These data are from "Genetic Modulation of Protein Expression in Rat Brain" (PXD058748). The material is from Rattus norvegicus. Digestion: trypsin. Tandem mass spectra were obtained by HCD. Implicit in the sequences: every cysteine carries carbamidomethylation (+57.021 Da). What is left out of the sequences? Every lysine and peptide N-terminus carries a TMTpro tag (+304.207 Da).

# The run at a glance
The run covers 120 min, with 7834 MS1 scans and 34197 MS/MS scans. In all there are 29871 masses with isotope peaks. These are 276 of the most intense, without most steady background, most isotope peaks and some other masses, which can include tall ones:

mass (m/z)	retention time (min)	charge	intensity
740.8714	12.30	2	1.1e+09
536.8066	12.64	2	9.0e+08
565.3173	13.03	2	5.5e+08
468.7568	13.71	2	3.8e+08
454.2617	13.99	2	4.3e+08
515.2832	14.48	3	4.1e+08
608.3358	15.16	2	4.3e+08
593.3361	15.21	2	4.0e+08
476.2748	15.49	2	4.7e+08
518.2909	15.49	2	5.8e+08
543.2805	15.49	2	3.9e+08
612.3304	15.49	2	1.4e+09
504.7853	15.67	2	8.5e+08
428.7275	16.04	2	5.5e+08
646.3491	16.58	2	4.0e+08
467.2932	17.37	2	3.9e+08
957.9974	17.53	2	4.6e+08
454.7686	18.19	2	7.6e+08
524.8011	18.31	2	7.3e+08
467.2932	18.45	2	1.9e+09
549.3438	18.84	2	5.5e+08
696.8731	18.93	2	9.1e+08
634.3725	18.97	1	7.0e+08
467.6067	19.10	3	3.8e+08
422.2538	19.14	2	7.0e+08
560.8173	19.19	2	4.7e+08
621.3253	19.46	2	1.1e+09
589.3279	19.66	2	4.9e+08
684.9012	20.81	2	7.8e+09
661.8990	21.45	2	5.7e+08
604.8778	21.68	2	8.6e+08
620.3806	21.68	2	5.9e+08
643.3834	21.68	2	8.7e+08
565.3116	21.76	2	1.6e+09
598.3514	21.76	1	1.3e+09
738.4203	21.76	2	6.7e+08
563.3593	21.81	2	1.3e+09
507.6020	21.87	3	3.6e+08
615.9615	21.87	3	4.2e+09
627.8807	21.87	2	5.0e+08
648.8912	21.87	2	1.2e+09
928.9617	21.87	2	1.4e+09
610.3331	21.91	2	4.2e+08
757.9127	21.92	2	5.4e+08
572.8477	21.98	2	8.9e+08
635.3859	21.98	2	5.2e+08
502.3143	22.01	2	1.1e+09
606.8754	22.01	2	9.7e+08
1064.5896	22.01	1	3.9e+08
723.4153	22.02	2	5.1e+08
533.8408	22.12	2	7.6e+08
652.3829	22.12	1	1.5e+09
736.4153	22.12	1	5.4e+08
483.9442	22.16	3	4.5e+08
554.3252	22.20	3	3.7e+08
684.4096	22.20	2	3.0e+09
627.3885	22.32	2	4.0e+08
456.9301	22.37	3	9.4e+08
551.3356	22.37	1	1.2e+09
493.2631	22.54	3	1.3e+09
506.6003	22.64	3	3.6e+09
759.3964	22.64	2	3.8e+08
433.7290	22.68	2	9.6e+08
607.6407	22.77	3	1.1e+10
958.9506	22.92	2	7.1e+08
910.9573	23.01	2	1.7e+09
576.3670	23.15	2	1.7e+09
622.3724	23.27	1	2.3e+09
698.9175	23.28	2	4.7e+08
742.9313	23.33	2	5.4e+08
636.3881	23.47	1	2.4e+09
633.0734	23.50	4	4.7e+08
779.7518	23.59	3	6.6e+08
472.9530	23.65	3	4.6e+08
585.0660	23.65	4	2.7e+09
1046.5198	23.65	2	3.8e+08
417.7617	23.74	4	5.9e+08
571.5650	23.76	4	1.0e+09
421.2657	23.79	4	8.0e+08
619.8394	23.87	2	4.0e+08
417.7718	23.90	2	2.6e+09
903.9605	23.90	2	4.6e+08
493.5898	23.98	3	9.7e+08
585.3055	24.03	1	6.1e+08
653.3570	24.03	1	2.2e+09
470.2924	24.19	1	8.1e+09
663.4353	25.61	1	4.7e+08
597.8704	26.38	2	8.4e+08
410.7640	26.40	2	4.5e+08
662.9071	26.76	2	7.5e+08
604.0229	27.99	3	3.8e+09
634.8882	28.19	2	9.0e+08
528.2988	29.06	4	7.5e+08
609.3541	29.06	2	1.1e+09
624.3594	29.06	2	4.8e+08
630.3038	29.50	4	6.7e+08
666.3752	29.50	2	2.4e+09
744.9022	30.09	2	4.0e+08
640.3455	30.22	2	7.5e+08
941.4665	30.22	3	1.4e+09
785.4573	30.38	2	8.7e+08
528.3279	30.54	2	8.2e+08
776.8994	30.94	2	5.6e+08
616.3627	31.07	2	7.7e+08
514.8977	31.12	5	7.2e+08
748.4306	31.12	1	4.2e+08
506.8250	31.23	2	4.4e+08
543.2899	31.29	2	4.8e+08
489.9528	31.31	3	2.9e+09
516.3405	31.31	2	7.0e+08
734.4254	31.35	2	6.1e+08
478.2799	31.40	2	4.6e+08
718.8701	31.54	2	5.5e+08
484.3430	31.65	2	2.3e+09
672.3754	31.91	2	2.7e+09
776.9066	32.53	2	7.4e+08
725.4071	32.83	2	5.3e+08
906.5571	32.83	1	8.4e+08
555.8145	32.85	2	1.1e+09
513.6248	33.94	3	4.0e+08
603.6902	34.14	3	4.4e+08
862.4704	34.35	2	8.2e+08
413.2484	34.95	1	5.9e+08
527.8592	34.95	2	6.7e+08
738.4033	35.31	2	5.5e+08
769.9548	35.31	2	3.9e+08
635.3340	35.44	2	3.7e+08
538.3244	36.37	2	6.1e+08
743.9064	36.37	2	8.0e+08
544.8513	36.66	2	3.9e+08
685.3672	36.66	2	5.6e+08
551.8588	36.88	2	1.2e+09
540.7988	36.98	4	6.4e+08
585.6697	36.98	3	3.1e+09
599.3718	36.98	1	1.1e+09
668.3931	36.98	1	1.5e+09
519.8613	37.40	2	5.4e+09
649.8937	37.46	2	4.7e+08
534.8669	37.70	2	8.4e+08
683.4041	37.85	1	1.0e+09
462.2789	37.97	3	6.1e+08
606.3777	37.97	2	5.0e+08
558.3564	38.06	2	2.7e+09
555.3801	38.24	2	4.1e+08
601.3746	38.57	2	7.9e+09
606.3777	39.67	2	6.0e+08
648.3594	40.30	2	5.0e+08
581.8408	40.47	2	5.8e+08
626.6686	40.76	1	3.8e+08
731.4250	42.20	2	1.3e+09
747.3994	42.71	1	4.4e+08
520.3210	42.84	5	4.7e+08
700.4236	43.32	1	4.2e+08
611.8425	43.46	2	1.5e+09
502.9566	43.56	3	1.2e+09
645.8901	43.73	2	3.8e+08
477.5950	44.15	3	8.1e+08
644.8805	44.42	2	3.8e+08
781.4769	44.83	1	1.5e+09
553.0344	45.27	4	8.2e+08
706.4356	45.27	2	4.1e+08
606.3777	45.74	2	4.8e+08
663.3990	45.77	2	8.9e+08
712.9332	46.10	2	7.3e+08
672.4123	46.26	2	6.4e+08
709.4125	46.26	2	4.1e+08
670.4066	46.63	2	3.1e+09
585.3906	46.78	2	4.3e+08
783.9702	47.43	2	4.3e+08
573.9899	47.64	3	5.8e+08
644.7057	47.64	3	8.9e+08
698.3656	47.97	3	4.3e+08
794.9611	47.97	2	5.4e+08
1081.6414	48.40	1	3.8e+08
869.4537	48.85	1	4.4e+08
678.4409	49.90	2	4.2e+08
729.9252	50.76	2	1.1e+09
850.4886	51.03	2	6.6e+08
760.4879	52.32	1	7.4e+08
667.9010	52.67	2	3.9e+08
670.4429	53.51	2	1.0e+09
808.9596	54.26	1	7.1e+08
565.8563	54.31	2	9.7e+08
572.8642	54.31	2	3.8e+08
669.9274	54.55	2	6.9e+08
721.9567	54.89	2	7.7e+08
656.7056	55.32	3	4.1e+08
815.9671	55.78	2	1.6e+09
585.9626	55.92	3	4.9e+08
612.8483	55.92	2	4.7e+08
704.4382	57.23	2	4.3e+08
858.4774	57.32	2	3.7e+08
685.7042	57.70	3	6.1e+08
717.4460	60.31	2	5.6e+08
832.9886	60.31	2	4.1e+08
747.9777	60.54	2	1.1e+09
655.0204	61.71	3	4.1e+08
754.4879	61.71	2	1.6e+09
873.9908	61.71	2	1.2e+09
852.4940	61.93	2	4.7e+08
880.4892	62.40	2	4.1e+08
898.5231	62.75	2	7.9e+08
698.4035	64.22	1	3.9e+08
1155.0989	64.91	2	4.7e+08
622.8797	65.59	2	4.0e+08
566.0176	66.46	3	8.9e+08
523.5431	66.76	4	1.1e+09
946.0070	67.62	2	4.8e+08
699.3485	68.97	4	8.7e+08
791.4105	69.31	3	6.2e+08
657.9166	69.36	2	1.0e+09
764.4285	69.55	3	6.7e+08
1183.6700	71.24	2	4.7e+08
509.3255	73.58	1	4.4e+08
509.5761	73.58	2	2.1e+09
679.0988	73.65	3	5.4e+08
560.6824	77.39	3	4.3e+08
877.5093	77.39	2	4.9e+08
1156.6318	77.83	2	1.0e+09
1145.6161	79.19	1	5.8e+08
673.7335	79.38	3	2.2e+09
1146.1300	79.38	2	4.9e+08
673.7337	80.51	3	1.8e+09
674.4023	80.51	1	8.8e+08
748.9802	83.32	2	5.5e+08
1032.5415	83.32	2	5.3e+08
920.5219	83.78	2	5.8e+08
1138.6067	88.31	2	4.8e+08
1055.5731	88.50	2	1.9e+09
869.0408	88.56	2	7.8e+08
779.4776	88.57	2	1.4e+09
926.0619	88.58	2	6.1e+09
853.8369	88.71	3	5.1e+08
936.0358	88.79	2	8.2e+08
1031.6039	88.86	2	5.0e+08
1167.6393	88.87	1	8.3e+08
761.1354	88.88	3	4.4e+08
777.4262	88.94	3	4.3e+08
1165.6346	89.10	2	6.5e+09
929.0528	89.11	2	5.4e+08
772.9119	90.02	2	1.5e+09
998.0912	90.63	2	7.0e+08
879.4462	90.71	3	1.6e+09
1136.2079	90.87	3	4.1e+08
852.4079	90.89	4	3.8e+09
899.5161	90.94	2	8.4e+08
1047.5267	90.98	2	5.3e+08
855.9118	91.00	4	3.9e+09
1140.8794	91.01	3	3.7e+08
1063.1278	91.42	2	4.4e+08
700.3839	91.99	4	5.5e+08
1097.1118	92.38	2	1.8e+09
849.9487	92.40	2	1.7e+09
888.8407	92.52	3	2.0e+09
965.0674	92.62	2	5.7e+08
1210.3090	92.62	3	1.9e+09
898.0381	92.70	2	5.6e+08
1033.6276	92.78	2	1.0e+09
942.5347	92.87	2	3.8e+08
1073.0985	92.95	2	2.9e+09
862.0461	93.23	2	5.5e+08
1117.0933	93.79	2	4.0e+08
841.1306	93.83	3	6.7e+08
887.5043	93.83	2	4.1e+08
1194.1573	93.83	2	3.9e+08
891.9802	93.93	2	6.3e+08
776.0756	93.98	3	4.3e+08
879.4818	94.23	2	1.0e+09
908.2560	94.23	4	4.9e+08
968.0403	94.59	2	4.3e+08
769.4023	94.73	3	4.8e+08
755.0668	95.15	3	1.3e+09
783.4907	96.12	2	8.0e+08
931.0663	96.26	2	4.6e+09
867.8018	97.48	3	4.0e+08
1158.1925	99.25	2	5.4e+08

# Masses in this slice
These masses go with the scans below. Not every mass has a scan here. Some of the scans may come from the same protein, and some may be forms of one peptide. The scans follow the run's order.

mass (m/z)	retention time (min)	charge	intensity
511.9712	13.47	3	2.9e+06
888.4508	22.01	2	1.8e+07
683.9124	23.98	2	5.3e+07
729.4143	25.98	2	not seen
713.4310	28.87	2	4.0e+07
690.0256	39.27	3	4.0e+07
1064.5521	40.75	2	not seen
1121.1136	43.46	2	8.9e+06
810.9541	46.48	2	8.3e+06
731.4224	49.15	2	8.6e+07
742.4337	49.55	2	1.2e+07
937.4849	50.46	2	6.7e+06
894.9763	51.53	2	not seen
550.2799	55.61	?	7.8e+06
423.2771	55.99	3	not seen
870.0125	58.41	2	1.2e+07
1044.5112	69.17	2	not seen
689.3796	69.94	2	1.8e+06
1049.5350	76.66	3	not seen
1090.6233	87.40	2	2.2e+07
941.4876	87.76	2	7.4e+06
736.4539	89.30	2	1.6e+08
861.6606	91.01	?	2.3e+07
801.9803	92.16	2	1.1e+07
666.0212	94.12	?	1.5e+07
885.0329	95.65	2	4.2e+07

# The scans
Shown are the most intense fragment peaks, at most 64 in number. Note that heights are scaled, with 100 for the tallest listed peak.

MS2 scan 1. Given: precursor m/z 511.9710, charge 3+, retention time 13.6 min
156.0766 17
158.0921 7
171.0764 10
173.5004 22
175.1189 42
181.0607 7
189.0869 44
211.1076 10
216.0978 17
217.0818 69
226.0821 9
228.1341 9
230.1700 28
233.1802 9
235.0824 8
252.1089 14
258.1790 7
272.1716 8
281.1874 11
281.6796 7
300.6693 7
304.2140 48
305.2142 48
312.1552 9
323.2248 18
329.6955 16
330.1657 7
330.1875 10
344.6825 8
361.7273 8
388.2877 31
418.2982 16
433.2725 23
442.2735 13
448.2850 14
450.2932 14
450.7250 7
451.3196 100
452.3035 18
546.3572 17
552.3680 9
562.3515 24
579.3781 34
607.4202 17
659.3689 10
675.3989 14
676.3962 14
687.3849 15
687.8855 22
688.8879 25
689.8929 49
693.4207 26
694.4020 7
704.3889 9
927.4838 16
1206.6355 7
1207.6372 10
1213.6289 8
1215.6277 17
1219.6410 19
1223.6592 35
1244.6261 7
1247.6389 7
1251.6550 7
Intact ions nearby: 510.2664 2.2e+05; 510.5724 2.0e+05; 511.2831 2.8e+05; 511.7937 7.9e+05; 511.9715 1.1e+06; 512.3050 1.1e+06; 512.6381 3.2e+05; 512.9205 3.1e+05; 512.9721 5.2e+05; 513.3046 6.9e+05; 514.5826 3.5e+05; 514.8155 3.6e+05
Suggested sequence: QIEHDKR, strong
Peak identities: 158.0921: y1-NH3; 175.1189: y1; 304.2140: y2++; 305.2142: cleaved tag; 330.1875: y5+++; 361.7273: y3++; 433.2725: b1; 546.3572: b2; 607.4202: y2; 675.3989: b3; 927.4838: b5

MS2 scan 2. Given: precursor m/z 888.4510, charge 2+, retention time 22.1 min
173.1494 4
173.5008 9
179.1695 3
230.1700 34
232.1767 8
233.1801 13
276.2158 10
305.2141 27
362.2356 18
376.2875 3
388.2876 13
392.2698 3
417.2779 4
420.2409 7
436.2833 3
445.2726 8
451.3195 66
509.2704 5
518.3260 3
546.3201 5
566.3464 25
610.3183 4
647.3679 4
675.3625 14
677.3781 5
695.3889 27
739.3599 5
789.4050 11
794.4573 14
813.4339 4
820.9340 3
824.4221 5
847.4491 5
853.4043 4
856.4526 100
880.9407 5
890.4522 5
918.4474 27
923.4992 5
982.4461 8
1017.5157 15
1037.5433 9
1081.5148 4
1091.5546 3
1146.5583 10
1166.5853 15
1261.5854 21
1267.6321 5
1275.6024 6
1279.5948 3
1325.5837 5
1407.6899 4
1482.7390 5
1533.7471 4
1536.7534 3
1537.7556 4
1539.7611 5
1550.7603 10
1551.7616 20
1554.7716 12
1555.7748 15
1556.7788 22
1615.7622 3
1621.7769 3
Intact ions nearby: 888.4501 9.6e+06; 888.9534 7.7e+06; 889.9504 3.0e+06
Suggested sequence: GM(+15.99)TENEVEDK, very strong
Peak identities: 305.2141: cleaved tag; 362.2356: b1; 445.2726: b2-CH4SO; 451.3195: y1; 509.2704: b2; 546.3201: b3-CH4SO; 566.3464: y2; 610.3183: b3; 675.3625: b4-CH4SO; 677.3781: y3-H2O; 695.3889: y3; 739.3599: b4; 789.4050: b5-CH4SO; 794.4573: y4; 853.4043: b5; 856.4526: precursor-CH4SO++; 918.4474: b6-CH4SO; 923.4992: y5; 982.4461: b6; 1017.5157: b7-CH4SO; 1037.5433: y6; 1081.5148: b7; 1146.5583: b8-CH4SO; 1166.5853: y7; 1261.5854: b9-CH4SO; 1267.6321: y8; 1325.5837: b9

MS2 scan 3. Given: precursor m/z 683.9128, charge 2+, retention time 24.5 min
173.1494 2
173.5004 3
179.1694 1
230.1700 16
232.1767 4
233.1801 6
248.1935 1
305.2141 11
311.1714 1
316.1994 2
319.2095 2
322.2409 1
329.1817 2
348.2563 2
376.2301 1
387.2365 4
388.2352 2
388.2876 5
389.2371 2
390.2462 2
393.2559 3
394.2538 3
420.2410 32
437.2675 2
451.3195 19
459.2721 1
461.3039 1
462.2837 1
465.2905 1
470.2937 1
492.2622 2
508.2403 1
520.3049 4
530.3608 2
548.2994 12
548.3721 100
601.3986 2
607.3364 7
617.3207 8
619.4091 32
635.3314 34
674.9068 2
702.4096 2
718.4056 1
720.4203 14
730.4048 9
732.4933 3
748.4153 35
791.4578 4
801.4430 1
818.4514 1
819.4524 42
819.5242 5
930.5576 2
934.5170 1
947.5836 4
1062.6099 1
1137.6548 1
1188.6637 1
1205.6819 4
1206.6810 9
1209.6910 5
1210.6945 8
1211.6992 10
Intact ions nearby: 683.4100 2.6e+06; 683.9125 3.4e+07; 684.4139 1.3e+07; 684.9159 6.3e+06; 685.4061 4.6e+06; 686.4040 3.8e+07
Suggested sequence: DQSIAPK, very strong
Peak identities: 305.2141: cleaved tag; 311.1714: int(QSI-H2O); 329.1817: int(QSI); 420.2410: b1; 451.3195: y1; 465.2905: y6-H2O++; 520.3049: a2; 530.3608: y2-H2O; 548.2994: b2; 548.3721: y2; 601.3986: y3-H2O; 607.3364: a3; 617.3207: b3-H2O; 619.4091: y3; 635.3314: b3; 674.9068: precursor-H2O++; 720.4203: a4; 730.4048: b4-H2O; 732.4933: y4; 748.4153: b4; 791.4578: a5; 801.4430: b5-H2O; 819.4524: b5; 819.5242: y5; 930.5576: y6-NH3; 947.5836: y6

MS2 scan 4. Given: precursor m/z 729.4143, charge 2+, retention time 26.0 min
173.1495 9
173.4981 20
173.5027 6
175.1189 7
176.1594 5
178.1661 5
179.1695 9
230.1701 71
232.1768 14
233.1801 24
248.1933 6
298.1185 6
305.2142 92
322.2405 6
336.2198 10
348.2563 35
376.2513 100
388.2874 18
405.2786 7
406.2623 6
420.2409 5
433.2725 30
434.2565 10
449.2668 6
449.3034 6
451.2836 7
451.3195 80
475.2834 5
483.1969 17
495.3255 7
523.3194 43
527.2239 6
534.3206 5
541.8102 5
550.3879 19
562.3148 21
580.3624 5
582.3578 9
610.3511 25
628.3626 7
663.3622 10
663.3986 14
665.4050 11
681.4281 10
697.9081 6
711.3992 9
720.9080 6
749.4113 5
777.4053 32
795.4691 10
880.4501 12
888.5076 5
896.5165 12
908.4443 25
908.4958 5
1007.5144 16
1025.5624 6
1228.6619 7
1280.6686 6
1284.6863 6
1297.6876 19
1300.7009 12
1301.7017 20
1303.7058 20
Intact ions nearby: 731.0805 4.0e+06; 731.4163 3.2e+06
Suggested sequence: QETNMVK, very strong
Peak identities: 305.2142: cleaved tag; 405.2786: a1; 433.2725: b1; 451.3195: y1; 534.3206: a2; 550.3879: y2; 562.3148: b2; 663.3622: b3; 681.4281: y3; 720.9080: precursor-NH3++; 749.4113: a4; 777.4053: b4; 795.4691: y4; 880.4501: a5; 896.5165: y5; 908.4443: b5; 1007.5144: b6; 1025.5624: y6

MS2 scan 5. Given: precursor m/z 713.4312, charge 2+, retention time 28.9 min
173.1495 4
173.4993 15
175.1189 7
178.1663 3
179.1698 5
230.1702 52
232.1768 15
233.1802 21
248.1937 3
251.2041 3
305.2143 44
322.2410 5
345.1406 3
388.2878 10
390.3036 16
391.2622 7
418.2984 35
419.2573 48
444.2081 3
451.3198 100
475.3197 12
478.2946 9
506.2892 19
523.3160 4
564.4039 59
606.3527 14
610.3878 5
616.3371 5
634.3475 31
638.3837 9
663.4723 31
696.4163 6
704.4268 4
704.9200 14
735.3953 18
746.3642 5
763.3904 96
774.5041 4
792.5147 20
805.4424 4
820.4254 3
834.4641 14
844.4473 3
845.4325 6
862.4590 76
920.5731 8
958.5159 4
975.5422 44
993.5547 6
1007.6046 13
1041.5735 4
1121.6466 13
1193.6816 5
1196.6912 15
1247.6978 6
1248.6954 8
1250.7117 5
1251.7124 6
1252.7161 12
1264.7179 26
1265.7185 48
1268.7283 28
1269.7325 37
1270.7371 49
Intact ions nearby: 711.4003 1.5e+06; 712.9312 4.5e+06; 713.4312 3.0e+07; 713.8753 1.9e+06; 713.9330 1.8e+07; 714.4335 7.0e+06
Suggested sequence: NSQEVLK, very strong
Peak identities: 305.2143: cleaved tag; 345.1406: int(SQE); 391.2622: a1; 419.2573: b1; 444.2081: int(SQEV); 451.3198: y1; 478.2946: a2; 506.2892: b2; 564.4039: y2; 606.3527: a3; 616.3371: b3-H2O; 634.3475: b3; 663.4723: y3; 704.4268: precursor-H2O++; 704.9200: precursor-NH3++; 735.3953: a4; 746.3642: b4-NH3; 763.3904: b4; 774.5041: y4-H2O; 792.5147: y4; 834.4641: a5; 844.4473: b5-H2O; 845.4325: b5-NH3; 862.4590: b5; 920.5731: y5; 958.5159: b6-NH3; 975.5422: b6; 1007.6046: y6

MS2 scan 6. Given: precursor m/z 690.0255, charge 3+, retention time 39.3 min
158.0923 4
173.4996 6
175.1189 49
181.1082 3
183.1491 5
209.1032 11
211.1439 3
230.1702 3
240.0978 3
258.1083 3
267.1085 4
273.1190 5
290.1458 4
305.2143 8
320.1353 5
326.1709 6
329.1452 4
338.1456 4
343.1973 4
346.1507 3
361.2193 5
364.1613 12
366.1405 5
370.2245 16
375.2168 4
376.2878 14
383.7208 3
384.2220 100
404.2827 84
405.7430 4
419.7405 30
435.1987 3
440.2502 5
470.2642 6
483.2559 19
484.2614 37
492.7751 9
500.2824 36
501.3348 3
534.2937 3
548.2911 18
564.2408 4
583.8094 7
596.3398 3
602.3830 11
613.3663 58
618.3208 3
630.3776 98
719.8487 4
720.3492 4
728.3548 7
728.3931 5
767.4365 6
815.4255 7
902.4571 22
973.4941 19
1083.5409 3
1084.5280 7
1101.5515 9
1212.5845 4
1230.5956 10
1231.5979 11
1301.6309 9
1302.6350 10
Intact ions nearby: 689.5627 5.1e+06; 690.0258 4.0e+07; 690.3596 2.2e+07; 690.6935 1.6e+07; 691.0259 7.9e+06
Suggested sequence: VPEHAEQASSDIPLDR, very strong
Peak identities: 158.0923: y1-NH3; 175.1189: y1; 181.1082: int(HA-CO); 183.1491: int(IP-CO); 209.1032: int(HA); 211.1439: int(IP); 240.0978: int(EQ-H2O); 258.1083: int(EQ); 267.1085: int(EH); 273.1190: y2-NH3; 290.1458: y2; 305.2143: cleaved tag; 320.1353: int(EHA-H2O); 326.1709: int(DIP); 329.1452: int(AEQ); 338.1456: int(EHA); 346.1507: int(PEH-H2O); 364.1613: int(PEH); 375.2168: b4-H2O++; 376.2878: a1; 384.2220: b4++; 404.2827: b1; 419.7405: b5++; 435.1987: int(PEHA); 483.2559: y4-NH3; 484.2614: b6++; 500.2824: y4; 501.3348: b2; 548.2911: b7++; 564.2408: int(PEHAE); 583.8094: b8++; 596.3398: y5-NH3; 602.3830: a3; 613.3663: y5; 618.3208: b9-H2O++; 630.3776: b3; 719.8487: y13++; 720.3492: y13++ isotope; 728.3548: b11++; 728.3931: y6; 767.4365: b4; 815.4255: y7; 902.4571: y8; 973.4941: y9; 1083.5409: y10-H2O; 1084.5280: y10-NH3; 1101.5515: y10; 1212.5845: y11-H2O; 1230.5956: y11; 1231.5979: y11 isotope; 1301.6309: y12; 1302.6350: y12 isotope

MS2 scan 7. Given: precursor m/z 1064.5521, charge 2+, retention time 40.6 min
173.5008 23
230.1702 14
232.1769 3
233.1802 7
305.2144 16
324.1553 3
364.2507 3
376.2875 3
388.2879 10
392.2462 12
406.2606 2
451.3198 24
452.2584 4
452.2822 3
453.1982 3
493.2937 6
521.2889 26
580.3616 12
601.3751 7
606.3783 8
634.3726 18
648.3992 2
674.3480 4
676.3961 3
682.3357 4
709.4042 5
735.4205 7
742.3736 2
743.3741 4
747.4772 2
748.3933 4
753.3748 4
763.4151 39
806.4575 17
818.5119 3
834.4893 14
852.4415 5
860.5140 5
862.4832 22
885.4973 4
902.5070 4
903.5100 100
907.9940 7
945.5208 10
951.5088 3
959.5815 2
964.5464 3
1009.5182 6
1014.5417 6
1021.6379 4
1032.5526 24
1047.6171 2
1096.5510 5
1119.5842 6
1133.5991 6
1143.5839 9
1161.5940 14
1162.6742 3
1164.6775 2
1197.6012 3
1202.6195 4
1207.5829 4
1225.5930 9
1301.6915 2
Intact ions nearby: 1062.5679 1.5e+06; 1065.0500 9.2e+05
Suggested sequence: SEIEVM(+15.99)SEPPEEK, very strong
Peak identities: 305.2144: cleaved tag; 324.1553: int(EPP); 364.2507: a1; 392.2462: b1; 451.3198: y1; 453.1982: int(EPPE); 493.2937: a2; 521.2889: b2; 580.3616: y2; 606.3783: a3; 634.3726: b3; 674.3480: y9-H2O++; 709.4042: y3; 735.4205: a4; 763.4151: b4; 806.4575: y4; 834.4893: a5; 862.4832: b5; 885.4973: y5-H2O; 903.5100: y5; 945.5208: b6-CH4SO; 1009.5182: b6; 1014.5417: y6-H2O; 1032.5526: y6; 1096.5510: b7; 1119.5842: y7; 1161.5940: b8-CH4SO; 1197.6012: a8; 1202.6195: y8-CH4SO; 1207.5829: b8-H2O; 1225.5930: b8; 1301.6915: y9-CH4SO

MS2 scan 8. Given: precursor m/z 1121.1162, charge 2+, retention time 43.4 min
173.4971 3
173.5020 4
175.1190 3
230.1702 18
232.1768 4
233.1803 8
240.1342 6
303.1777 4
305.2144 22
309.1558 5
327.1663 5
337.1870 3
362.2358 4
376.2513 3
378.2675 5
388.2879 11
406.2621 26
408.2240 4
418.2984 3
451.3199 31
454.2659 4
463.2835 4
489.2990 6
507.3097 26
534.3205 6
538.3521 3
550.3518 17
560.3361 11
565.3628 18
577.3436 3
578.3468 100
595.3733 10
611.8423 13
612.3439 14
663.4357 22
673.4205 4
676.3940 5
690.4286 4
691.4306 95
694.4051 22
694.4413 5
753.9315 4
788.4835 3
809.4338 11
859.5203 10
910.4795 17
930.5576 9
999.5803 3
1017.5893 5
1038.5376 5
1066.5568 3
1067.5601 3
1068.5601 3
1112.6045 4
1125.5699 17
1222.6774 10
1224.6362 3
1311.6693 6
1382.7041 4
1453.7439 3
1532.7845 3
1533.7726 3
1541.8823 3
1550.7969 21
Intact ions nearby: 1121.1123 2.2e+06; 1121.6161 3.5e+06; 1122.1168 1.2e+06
Suggested sequence: TTALPAASVSQTDENK, very strong
Peak identities: 240.1342: int(PAA); 305.2144: cleaved tag; 327.1663: int(PAAS); 378.2675: a1; 406.2621: b1; 451.3199: y1; 489.2990: b2-H2O; 507.3097: b2; 550.3518: a3; 560.3361: b3-H2O; 565.3628: y2; 578.3468: b3; 663.4357: a4; 673.4205: b4-H2O; 676.3940: y3-H2O; 691.4306: b4; 694.4051: y3; 788.4835: b5; 809.4338: y4; 859.5203: b6; 910.4795: y5; 930.5576: b7; 999.5803: b8-H2O; 1017.5893: b8; 1038.5376: y6; 1112.6045: precursor-NH3++; 1125.5699: y7; 1224.6362: y8; 1311.6693: y9; 1382.7041: y10; 1453.7439: y11; 1532.7845: y12-H2O; 1533.7726: y12-NH3; 1550.7969: y12

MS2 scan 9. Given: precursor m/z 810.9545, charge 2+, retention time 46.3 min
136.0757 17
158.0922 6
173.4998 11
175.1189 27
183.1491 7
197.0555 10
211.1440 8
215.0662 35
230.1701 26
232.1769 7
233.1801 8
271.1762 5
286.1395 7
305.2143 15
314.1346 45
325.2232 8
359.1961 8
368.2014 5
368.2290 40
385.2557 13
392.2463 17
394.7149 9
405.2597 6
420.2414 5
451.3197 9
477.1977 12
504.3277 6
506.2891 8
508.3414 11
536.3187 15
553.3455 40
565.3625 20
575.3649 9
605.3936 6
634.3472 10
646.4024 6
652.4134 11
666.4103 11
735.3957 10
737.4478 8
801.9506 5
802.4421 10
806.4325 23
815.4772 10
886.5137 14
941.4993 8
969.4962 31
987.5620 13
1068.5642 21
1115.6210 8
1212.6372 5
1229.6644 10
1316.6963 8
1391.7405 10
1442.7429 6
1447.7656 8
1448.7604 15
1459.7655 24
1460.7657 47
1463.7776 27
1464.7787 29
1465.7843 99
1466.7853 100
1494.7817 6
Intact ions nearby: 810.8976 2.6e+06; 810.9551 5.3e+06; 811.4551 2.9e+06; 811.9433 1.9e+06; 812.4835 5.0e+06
Suggested sequence: SNQTAYVPAPLR, very strong
Peak identities: 136.0757: imm(Y); 158.0922: y1-NH3; 175.1189: y1; 271.1762: y2-NH3; 305.2143: cleaved tag; 368.2290: y3-NH3; 385.2557: y3; 392.2463: b1; 506.2891: b2; 536.3187: y5-NH3; 553.3455: y5; 634.3472: b3; 652.4134: y6; 735.3957: b4; 801.9506: precursor-H2O++; 802.4421: precursor-NH3++; 806.4325: b5; 815.4772: y7; 886.5137: y8; 941.4993: a6; 969.4962: b6; 987.5620: y9; 1068.5642: b7; 1115.6210: y10; 1212.6372: y11-NH3; 1229.6644: y11

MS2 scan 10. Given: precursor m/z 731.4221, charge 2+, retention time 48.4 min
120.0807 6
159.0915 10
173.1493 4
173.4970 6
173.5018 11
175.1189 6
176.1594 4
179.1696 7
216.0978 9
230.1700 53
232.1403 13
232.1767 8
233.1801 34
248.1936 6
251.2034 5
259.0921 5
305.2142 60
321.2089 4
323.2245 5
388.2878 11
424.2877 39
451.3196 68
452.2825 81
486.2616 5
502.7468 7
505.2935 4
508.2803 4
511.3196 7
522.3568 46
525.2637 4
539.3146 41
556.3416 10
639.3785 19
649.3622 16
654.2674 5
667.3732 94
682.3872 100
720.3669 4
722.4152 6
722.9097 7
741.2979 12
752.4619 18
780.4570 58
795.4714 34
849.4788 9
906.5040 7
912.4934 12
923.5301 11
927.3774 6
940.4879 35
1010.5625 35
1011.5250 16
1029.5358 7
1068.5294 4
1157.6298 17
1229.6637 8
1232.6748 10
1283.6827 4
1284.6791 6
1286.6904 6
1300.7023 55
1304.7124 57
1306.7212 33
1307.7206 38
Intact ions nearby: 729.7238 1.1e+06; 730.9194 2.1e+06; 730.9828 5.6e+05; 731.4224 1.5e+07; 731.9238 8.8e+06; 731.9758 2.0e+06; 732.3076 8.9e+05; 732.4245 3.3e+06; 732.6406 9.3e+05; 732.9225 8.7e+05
Suggested sequence: FSQICAK, very strong
Peak identities: 120.0807: imm(F); 216.0978: int(SQ); 305.2142: cleaved tag; 424.2877: a1; 451.3196: y1; 452.2825: b1; 511.3196: a2; 522.3568: y2; 539.3146: b2; 639.3785: a3; 649.3622: b3-H2O; 667.3732: b3; 682.3872: y3; 722.4152: precursor-H2O++; 722.9097: precursor-NH3++; 752.4619: a4; 780.4570: b4; 795.4714: y4; 906.5040: y5-NH3; 912.4934: a5; 923.5301: y5; 940.4879: b5; 1010.5625: y6; 1011.5250: b6

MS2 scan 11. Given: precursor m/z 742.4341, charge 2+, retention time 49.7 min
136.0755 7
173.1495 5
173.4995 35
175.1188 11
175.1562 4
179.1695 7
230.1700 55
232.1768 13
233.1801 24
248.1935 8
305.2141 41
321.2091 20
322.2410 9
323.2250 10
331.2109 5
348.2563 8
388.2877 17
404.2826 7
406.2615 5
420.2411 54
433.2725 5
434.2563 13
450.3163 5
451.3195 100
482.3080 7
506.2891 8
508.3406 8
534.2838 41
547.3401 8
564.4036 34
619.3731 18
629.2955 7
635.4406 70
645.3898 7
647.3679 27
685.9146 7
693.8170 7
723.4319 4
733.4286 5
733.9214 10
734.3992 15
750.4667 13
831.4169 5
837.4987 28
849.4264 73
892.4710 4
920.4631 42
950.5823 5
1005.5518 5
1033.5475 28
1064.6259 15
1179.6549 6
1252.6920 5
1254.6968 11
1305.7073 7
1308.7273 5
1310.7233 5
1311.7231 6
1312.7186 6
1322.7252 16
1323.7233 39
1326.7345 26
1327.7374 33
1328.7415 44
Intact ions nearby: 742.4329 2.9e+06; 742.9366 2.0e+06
Suggested sequence: DNLSDALK, very strong
Peak identities: 305.2141: cleaved tag; 420.2411: b1; 451.3195: y1; 506.2891: a2; 534.2838: b2; 564.4036: y2; 619.3731: a3; 635.4406: y3; 647.3679: b3; 733.4286: precursor-H2O++; 733.9214: precursor-NH3++; 734.3992: b4; 750.4667: y4; 831.4169: b5-H2O; 837.4987: y5; 849.4264: b5; 892.4710: a6; 920.4631: b6; 950.5823: y6; 1005.5518: a7; 1033.5475: b7; 1064.6259: y7

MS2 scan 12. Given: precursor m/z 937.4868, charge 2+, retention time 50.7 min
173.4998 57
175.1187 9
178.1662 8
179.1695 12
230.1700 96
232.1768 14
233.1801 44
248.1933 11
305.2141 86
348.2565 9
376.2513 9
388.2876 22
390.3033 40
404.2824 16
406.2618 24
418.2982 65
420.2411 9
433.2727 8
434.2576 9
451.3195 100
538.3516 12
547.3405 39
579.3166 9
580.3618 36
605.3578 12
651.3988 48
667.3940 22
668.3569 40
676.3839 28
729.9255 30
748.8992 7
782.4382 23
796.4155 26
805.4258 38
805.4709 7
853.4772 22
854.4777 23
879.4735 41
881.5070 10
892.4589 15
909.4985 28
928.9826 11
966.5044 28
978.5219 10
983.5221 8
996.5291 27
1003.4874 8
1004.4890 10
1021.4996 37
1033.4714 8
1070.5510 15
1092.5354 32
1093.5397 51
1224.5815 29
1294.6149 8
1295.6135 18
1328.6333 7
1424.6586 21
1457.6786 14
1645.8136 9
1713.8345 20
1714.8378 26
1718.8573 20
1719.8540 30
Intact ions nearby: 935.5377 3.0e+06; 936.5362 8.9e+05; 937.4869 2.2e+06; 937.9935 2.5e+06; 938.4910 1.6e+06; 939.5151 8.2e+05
Suggested sequence: IEEESEAMAEK, very strong
Peak identities: 305.2141: cleaved tag; 390.3033: a1; 418.2982: b1; 451.3195: y1; 547.3405: b2; 580.3618: y2; 651.3988: y3; 676.3839: b3; 782.4382: y4; 805.4258: b4; 853.4772: y5; 854.4777: y5 isotope; 892.4589: b5; 928.9826: precursor-NH3++; 1003.4874: b6-H2O; 1021.4996: b6; 1092.5354: b7; 1294.6149: b9

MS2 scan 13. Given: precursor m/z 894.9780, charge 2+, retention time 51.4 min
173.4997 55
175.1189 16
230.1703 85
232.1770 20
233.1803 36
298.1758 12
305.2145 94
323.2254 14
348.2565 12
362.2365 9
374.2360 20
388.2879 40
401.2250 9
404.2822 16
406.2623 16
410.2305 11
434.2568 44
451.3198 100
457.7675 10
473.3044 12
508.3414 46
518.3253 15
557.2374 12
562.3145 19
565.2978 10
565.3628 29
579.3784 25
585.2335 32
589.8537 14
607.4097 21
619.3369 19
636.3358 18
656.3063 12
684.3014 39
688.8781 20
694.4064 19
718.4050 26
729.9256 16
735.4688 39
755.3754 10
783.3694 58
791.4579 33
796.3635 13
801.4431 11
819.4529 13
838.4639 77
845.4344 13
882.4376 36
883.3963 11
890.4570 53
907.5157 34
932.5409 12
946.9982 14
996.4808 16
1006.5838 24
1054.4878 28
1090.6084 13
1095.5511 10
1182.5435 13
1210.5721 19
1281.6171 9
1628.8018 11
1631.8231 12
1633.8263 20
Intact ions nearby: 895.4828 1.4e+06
Suggested sequence: EMACSIVDQK, very strong
Peak identities: 305.2145: cleaved tag; 406.2623: a1; 434.2568: b1; 451.3198: y1; 565.2978: b2; 579.3784: y2; 636.3358: b3; 694.4064: y3; 796.3635: b4; 883.3963: b5; 996.4808: b6; 1095.5511: b7; 1210.5721: b8

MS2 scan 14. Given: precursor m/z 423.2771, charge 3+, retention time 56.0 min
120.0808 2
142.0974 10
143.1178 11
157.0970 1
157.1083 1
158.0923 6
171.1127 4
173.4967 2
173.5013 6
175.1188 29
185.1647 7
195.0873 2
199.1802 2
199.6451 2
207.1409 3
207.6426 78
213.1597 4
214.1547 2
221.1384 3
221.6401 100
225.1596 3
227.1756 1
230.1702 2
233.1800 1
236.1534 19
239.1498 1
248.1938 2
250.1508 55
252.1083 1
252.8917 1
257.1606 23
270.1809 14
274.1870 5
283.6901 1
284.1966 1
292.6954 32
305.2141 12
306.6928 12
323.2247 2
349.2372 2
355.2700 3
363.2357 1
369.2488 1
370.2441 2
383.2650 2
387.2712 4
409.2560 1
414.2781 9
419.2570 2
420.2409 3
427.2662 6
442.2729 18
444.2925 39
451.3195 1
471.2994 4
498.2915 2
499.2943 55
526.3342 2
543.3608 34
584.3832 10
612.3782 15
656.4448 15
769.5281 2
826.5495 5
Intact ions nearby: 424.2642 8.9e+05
Suggested sequence: HGLLVGIVR, very strong
Peak identities: 143.1178: int(GL-CO); 157.0970: int(VG); 157.1083: y1-H2O; 158.0923: y1-NH3; 171.1127: int(GL); 175.1188: y1; 185.1647: int(LV-CO); 199.1802: int(LL-CO); 213.1597: int(LV); 221.6401: b1++; 227.1756: int(LL); 250.1508: b2++; 257.1606: y2-NH3; 270.1809: int(LVG); 274.1870: y2; 284.1966: int(GLL); 305.2141: cleaved tag; 306.6928: b3++; 363.2357: b4++; 369.2488: int(VGIV); 370.2441: y3-NH3; 383.2650: int(GLLV); 387.2712: y3; 414.2781: a1; 427.2662: y4-NH3; 442.2729: b1; 444.2925: y4; 471.2994: a2; 499.2943: b2; 526.3342: y5-NH3; 543.3608: y5; 584.3832: a3; 612.3782: b3; 656.4448: y6; 769.5281: y7; 826.5495: y8

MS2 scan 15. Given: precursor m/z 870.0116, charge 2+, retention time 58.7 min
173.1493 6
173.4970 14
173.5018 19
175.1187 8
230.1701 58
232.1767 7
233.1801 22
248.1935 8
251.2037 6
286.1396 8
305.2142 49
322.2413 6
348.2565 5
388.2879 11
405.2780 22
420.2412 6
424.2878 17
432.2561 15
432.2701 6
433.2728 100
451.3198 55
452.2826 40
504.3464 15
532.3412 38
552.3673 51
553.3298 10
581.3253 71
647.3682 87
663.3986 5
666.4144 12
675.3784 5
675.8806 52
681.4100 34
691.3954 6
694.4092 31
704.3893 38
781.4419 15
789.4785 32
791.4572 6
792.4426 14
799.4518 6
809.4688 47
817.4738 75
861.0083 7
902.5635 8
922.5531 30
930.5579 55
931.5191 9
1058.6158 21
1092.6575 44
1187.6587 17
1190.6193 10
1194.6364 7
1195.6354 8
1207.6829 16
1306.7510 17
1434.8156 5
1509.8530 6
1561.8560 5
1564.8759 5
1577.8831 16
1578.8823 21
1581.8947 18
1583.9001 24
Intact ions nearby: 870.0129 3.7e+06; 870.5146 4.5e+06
Suggested sequence: QVDGLIQETK, very strong
Peak identities: 286.1396: int(DGL); 305.2142: cleaved tag; 405.2780: a1; 433.2728: b1; 451.3198: y1; 504.3464: a2; 532.3412: b2; 552.3673: y2; 647.3682: b3; 663.3986: y3-H2O; 681.4100: y3; 704.3893: b4; 789.4785: a5; 791.4572: y4-H2O; 792.4426: y4-NH3; 809.4688: y4; 817.4738: b5; 861.0083: precursor-H2O++; 902.5635: a6; 922.5531: y5; 930.5579: b6; 1058.6158: b7; 1092.6575: y7; 1187.6587: b8; 1207.6829: y8; 1306.7510: y9

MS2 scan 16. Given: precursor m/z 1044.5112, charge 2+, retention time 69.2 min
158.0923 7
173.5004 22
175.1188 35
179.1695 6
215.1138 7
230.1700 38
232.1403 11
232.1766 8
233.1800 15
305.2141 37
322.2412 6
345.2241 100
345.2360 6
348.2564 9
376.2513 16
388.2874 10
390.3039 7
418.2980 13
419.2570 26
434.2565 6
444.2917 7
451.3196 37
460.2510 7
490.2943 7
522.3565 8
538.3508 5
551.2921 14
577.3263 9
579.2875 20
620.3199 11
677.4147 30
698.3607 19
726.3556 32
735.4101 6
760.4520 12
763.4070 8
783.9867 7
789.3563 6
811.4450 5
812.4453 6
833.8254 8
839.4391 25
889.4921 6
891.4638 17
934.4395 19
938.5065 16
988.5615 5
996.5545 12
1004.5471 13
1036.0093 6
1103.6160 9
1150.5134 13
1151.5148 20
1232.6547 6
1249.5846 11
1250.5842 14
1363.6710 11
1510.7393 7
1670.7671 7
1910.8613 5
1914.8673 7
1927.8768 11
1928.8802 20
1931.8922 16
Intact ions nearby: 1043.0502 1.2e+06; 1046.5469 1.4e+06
Suggested sequence: NCFIVSEGANTMDIGR, very strong
Peak identities: 158.0923: y1-NH3; 175.1188: y1; 215.1138: y2-NH3; 232.1403: y2; 305.2141: cleaved tag; 345.2241: y3; 419.2570: b1; 460.2510: y4; 551.2921: a2; 579.2875: b2; 698.3607: a3; 726.3556: b3; 789.3563: y7-NH3; 811.4450: a4; 812.4453: a4 isotope; 839.4391: b4; 934.4395: y9; 938.5065: b5; 1150.5134: y11; 1249.5846: y12; 1250.5842: y12 isotope

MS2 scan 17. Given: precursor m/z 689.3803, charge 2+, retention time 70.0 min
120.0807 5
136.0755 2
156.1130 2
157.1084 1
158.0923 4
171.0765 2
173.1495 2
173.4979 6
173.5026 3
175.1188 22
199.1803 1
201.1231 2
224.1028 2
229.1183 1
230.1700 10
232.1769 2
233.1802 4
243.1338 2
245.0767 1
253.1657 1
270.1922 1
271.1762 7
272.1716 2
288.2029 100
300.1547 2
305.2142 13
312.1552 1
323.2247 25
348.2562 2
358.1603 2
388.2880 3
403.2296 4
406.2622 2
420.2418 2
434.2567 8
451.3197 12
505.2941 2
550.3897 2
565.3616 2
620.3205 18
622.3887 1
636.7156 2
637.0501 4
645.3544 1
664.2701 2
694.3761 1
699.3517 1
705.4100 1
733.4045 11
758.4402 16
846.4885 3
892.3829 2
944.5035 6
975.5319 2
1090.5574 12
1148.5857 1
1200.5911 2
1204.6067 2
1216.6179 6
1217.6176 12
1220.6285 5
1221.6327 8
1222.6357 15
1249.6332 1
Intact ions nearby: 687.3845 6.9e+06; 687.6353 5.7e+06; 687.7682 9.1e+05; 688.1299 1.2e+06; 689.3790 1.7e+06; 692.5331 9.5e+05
Suggested sequence: EADLLEDIR, very strong
Peak identities: 157.1084: y1-H2O; 158.0923: y1-NH3; 175.1188: y1; 201.1231: int(DL-CO); 229.1183: int(DL); 243.1338: int(LE); 245.0767: int(ED); 270.1922: y2-H2O; 271.1762: y2-NH3; 288.2029: y2; 300.1547: int(ADL); 305.2142: cleaved tag; 358.1603: int(LED); 403.2296: y3; 406.2622: a1; 434.2567: b1; 505.2941: b2; 620.3205: b3; 645.3544: y5; 705.4100: a4; 733.4045: b4; 758.4402: y6; 846.4885: b5; 944.5035: y8; 975.5319: b6; 1090.5574: b7

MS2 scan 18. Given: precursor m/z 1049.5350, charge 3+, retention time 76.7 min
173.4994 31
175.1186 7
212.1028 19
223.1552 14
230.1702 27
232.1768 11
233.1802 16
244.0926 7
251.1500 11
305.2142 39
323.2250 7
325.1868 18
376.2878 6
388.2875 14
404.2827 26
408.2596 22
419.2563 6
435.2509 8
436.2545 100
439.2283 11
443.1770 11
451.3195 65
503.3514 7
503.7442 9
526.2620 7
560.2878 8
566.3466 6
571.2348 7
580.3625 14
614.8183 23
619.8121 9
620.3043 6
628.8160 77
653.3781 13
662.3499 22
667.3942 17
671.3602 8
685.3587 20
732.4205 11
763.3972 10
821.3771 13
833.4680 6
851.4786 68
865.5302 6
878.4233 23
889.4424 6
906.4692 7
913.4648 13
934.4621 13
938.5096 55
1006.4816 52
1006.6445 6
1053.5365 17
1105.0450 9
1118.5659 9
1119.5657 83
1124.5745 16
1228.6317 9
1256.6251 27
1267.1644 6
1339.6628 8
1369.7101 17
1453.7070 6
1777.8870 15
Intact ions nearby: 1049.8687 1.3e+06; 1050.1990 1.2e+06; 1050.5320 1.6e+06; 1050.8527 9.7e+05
Suggested sequence: MPETDQLHLPNLNSQADSPSSEK, very strong
Peak identities: 212.1028: int(PN); 223.1552: int(LH-CO); 244.0926: int(DQ); 251.1500: int(LH); 305.2142: cleaved tag; 325.1868: int(LPN); 408.2596: a1; 436.2545: b1; 439.2283: int(PNLN); 443.1770: int(PETD); 451.3195: y1; 526.2620: int(PNLNS); 571.2348: int(PETDQ); 580.3625: y2; 619.8121: b8-H2O++; 620.3043: b8-NH3++; 628.8160: b8++; 662.3499: b3; 667.3942: y3; 685.3587: b9++; 763.3972: b4; 833.4680: y5-H2O; 851.4786: y5; 878.4233: b5; 889.4424: y14++; 938.5096: y6; 1006.4816: b6; 1053.5365: y7; 1105.0450: b17++; 1119.5657: b7; 1124.5745: y8; 1228.6317: a8; 1256.6251: b8; 1339.6628: y10; 1369.7101: b9; 1453.7070: y11; 1777.8870: y14

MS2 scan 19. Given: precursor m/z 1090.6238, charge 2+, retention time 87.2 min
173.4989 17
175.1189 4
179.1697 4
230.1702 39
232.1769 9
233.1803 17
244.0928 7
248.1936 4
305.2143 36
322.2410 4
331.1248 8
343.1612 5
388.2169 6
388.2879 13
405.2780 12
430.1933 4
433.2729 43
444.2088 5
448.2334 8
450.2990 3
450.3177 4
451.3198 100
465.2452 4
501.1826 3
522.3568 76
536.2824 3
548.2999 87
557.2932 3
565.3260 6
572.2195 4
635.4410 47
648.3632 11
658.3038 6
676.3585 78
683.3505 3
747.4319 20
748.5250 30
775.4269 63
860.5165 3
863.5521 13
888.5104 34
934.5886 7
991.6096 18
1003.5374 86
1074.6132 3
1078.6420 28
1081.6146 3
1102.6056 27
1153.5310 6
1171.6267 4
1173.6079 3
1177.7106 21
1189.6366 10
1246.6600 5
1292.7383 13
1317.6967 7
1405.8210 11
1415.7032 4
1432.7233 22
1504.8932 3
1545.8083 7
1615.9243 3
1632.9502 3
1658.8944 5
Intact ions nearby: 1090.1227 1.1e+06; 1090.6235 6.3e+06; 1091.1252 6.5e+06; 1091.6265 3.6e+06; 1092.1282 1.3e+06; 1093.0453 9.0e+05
Suggested sequence: QDQVLDVSGADILAK, very strong
Peak identities: 244.0928: int(DQ); 305.2143: cleaved tag; 331.1248: int(SGAD); 343.1612: int(DQV); 405.2780: a1; 433.2729: b1; 451.3198: y1; 522.3568: y2; 548.2999: b2; 635.4410: y3; 648.3632: a3; 676.3585: b3; 747.4319: a4; 748.5250: y4; 775.4269: b4; 860.5165: a5; 863.5521: y5; 888.5104: b5; 934.5886: y6; 991.6096: y7; 1003.5374: b6; 1074.6132: a7; 1078.6420: y8; 1081.6146: precursor-H2O++; 1102.6056: b7; 1171.6267: b8-H2O; 1177.7106: y9; 1189.6366: b8; 1246.6600: b9; 1292.7383: y10; 1317.6967: b10; 1405.8210: y11; 1415.7032: b11-NH3; 1432.7233: b11; 1504.8932: y12; 1545.8083: b12; 1615.9243: y13-NH3; 1632.9502: y13; 1658.8944: b13

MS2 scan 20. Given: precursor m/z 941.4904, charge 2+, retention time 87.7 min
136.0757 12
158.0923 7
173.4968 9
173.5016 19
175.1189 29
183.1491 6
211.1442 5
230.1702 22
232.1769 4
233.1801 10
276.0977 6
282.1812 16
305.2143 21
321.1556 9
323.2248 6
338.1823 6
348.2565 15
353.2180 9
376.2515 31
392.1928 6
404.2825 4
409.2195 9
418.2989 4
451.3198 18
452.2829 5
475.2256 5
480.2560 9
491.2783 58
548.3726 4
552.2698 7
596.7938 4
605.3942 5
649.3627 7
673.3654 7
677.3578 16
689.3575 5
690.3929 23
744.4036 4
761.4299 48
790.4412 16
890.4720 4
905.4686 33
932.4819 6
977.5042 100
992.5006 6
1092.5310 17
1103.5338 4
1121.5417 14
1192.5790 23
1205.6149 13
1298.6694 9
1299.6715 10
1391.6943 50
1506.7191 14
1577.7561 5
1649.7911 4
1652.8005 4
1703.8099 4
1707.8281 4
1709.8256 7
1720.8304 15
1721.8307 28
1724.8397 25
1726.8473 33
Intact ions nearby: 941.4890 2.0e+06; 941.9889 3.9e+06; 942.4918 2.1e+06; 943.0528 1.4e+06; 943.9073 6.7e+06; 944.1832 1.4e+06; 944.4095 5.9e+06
Suggested sequence: ADWLDSEAPLAAYR, very strong
Peak identities: 136.0757: imm(Y); 158.0923: y1-NH3; 175.1189: y1; 183.1491: int(PL-CO); 211.1442: int(PL); 282.1812: int(APL); 305.2143: cleaved tag; 321.1556: y2-NH3; 338.1823: y2; 348.2565: a1; 353.2180: int(APLA); 376.2515: b1; 392.1928: y3-NH3; 409.2195: y3; 480.2560: y4; 491.2783: b2; 649.3627: a3; 673.3654: y6-NH3; 677.3578: b3; 690.3929: y6; 744.4036: y7-NH3; 761.4299: y7; 790.4412: b4; 890.4720: y8; 905.4686: b5; 932.4819: precursor-H2O++; 977.5042: y9; 992.5006: b6; 1092.5310: y10; 1103.5338: b7-H2O; 1121.5417: b7; 1192.5790: b8; 1205.6149: y11; 1391.6943: y12; 1506.7191: y13

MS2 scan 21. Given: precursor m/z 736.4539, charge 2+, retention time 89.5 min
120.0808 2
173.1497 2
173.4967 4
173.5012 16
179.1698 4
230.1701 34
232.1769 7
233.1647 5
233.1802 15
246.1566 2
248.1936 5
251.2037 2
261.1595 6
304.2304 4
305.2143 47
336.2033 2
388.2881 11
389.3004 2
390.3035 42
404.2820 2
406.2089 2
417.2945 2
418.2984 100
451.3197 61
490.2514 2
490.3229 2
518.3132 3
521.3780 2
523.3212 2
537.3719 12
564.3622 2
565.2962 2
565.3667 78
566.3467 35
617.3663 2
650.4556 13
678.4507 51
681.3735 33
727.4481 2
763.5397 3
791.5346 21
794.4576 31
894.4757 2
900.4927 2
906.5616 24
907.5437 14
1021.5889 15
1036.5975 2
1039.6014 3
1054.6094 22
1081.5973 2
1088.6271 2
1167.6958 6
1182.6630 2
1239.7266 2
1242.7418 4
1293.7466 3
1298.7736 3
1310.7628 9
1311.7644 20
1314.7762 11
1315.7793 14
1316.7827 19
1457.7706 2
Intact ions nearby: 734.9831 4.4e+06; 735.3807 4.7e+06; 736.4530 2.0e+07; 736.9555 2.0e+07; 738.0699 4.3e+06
Suggested sequence: IFLLDDK, weak; alternatively ILFLDDK, very weak
The peaks leave doubt about the order of one residue pair.
Peak identities, assuming the first: 120.0808: imm(F); 233.1647: int(FL-CO); 261.1595: int(FL); 305.2143: cleaved tag; 390.3035: a1; 418.2984: b1; 451.3197: y1; 537.3719: a2; 565.3667: b2; 566.3467: y2; 650.4556: a3; 678.4507: b3; 681.3735: y3; 727.4481: precursor-H2O++; 763.5397: a4; 791.5346: b4; 794.4576: y4; 906.5616: b5; 907.5437: y5; 1021.5889: b6; 1036.5975: y6-H2O; 1054.6094: y6

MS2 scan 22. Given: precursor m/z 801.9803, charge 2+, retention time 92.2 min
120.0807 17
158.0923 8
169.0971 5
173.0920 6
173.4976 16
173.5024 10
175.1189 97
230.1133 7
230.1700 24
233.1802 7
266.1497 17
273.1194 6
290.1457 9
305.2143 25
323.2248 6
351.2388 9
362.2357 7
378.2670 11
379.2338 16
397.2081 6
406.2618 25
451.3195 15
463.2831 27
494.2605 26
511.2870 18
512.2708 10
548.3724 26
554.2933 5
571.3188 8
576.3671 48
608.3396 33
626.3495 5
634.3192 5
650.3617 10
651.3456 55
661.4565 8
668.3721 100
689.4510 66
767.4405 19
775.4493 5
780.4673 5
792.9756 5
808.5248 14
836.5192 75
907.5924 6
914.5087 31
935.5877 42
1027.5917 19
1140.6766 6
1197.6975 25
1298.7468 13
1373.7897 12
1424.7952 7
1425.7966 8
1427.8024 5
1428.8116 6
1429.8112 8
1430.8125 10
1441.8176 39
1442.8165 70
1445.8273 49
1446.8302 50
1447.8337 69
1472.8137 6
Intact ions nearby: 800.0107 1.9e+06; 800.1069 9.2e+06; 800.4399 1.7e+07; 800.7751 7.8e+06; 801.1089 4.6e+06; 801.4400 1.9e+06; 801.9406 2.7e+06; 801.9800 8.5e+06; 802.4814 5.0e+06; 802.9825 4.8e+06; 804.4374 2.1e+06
Suggested sequence: TGLLFVPPAIDR, very strong
Peak identities: 120.0807: imm(F); 158.0923: y1-NH3; 169.0971: int(PA); 175.1189: y1; 266.1497: int(PPA); 273.1194: y2-NH3; 290.1457: y2; 305.2143: cleaved tag; 378.2670: a1; 379.2338: int(PPAI); 397.2081: int(PAID); 406.2618: b1; 463.2831: b2; 494.2605: int(PPAID); 548.3724: a3; 554.2933: y5-NH3; 571.3188: y5; 576.3671: b3; 650.3617: y6-H2O; 651.3456: y6-NH3; 661.4565: a4; 668.3721: y6; 689.4510: b4; 767.4405: y7; 792.9756: precursor-H2O++; 808.5248: a5; 836.5192: b5; 907.5924: a6; 914.5087: y8; 935.5877: b6; 1027.5917: y9; 1140.6766: y10; 1197.6975: y11

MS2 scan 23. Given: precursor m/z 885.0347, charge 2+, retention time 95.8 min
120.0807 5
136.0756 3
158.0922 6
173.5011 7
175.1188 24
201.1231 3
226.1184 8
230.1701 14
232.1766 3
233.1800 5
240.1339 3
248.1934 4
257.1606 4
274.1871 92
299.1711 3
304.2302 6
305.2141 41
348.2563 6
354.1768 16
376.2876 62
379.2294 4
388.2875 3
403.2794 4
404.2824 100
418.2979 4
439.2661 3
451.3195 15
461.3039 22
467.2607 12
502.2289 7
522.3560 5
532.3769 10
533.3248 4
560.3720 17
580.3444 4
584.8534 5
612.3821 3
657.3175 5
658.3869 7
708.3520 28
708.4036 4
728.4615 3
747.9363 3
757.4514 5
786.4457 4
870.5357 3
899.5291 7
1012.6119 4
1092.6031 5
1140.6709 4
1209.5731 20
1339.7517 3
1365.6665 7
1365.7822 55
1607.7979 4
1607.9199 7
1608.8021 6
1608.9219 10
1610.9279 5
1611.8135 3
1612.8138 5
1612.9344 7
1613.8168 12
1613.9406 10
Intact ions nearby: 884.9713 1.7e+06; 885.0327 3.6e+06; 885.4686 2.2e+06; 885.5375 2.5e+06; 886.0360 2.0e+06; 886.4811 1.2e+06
Suggested sequence: VPQQILQGLVDVR, very strong
Peak identities: 158.0922: y1-NH3; 175.1188: y1; 226.1184: int(PQ); 257.1606: y2-NH3; 274.1871: y2; 299.1711: int(LQG); 305.2141: cleaved tag; 354.1768: int(PQQ); 376.2876: a1; 404.2824: b1; 467.2607: int(PQQI); 580.3444: int(PQQIL); 658.3869: y6; 708.4036: int(PQQILQ); 757.4514: b4; 786.4457: y7; 870.5357: b5; 899.5291: y8; 1012.6119: y9; 1140.6709: y10; 1365.7822: y12

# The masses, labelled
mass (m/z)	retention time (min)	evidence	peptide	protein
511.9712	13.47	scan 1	QIEHDKR	Rap1gds1
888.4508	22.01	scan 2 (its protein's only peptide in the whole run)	GM(+15.99)TENEVEDK	Cul2 (rests on one peptide)
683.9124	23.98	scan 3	DQSIAPK	Rpn2
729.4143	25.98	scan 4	QETNMVK	Akap9
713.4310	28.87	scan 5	NSQEVLK	Limch1
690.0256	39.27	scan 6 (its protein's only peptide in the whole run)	VPEHAEQASSDIPLDR	Mrpl58 (rests on one peptide)
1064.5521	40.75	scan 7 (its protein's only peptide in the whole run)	SEIEVM(+15.99)SEPPEEK	Srgap2 (rests on one peptide)
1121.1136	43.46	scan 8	TTALPAASVSQTDENK	Washc2
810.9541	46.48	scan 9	SNQTAYVPAPLR	Limch1
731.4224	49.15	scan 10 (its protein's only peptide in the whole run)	FSQICAK	Atp5f1e (rests on one peptide)
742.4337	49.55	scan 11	DNLSDALK	Rap1gds1
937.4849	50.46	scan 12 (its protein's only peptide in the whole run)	IEEESEAMAEK	Vps37c (rests on one peptide)
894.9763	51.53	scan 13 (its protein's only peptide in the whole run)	EMACSIVDQK	Prkd1 (rests on one peptide)
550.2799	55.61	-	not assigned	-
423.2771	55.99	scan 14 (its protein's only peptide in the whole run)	HGLLVGIVR	Doc2a (rests on one peptide)
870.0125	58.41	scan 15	QVDGLIQETK	Washc2
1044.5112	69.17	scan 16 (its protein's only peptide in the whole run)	NCFIVSEGANTMDIGR	Hacl1 (rests on one peptide)
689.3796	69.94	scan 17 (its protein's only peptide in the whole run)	EADLLEDIR	Fchsd1 (rests on one peptide)
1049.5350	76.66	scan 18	MPETDQLHLPNLNSQADSPSSEK	Limch1
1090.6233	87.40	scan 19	QDQVLDVSGADILAK	Abhd6
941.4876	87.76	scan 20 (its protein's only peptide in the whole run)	ADWLDSEAPLAAYR	Acox3 (rests on one peptide)
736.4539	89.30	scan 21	IFLLDDK (only a guess)	-
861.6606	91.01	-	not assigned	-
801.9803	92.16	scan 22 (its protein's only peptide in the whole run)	TGLLFVPPAIDR	Lrfn1 (rests on one peptide)
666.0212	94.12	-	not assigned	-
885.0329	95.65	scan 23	VPQQILQGLVDVR	Abhd6

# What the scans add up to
- Scans 1 and 11: 2 peptides of Rap1 GTPase-GDP dissociation stimulator 1 (Rap1gds1, A0A0G2K1D2). These scans cover residues 2-9 and 235-241 of its 607 residues.
- Scans 5, 9 and 18: 3 peptides of LIM and calponin homology domains 1 (Limch1, A0A8I6A611). These scans cover residues 274-285, 996-1002 and 1185-1207 of its 1538 residues.
- Scans 8 and 15: 2 peptides of WASH complex subunit 2 (Washc2, Q80X08). These scans cover residues 63-72 and 487-502 of its 1328 residues.
- Scans 19 and 23: 2 peptides of Monoacylglycerol lipase ABHD6 (Abhd6, Q5XI64). These scans cover residues 224-236 and 277-291 of its 337 residues.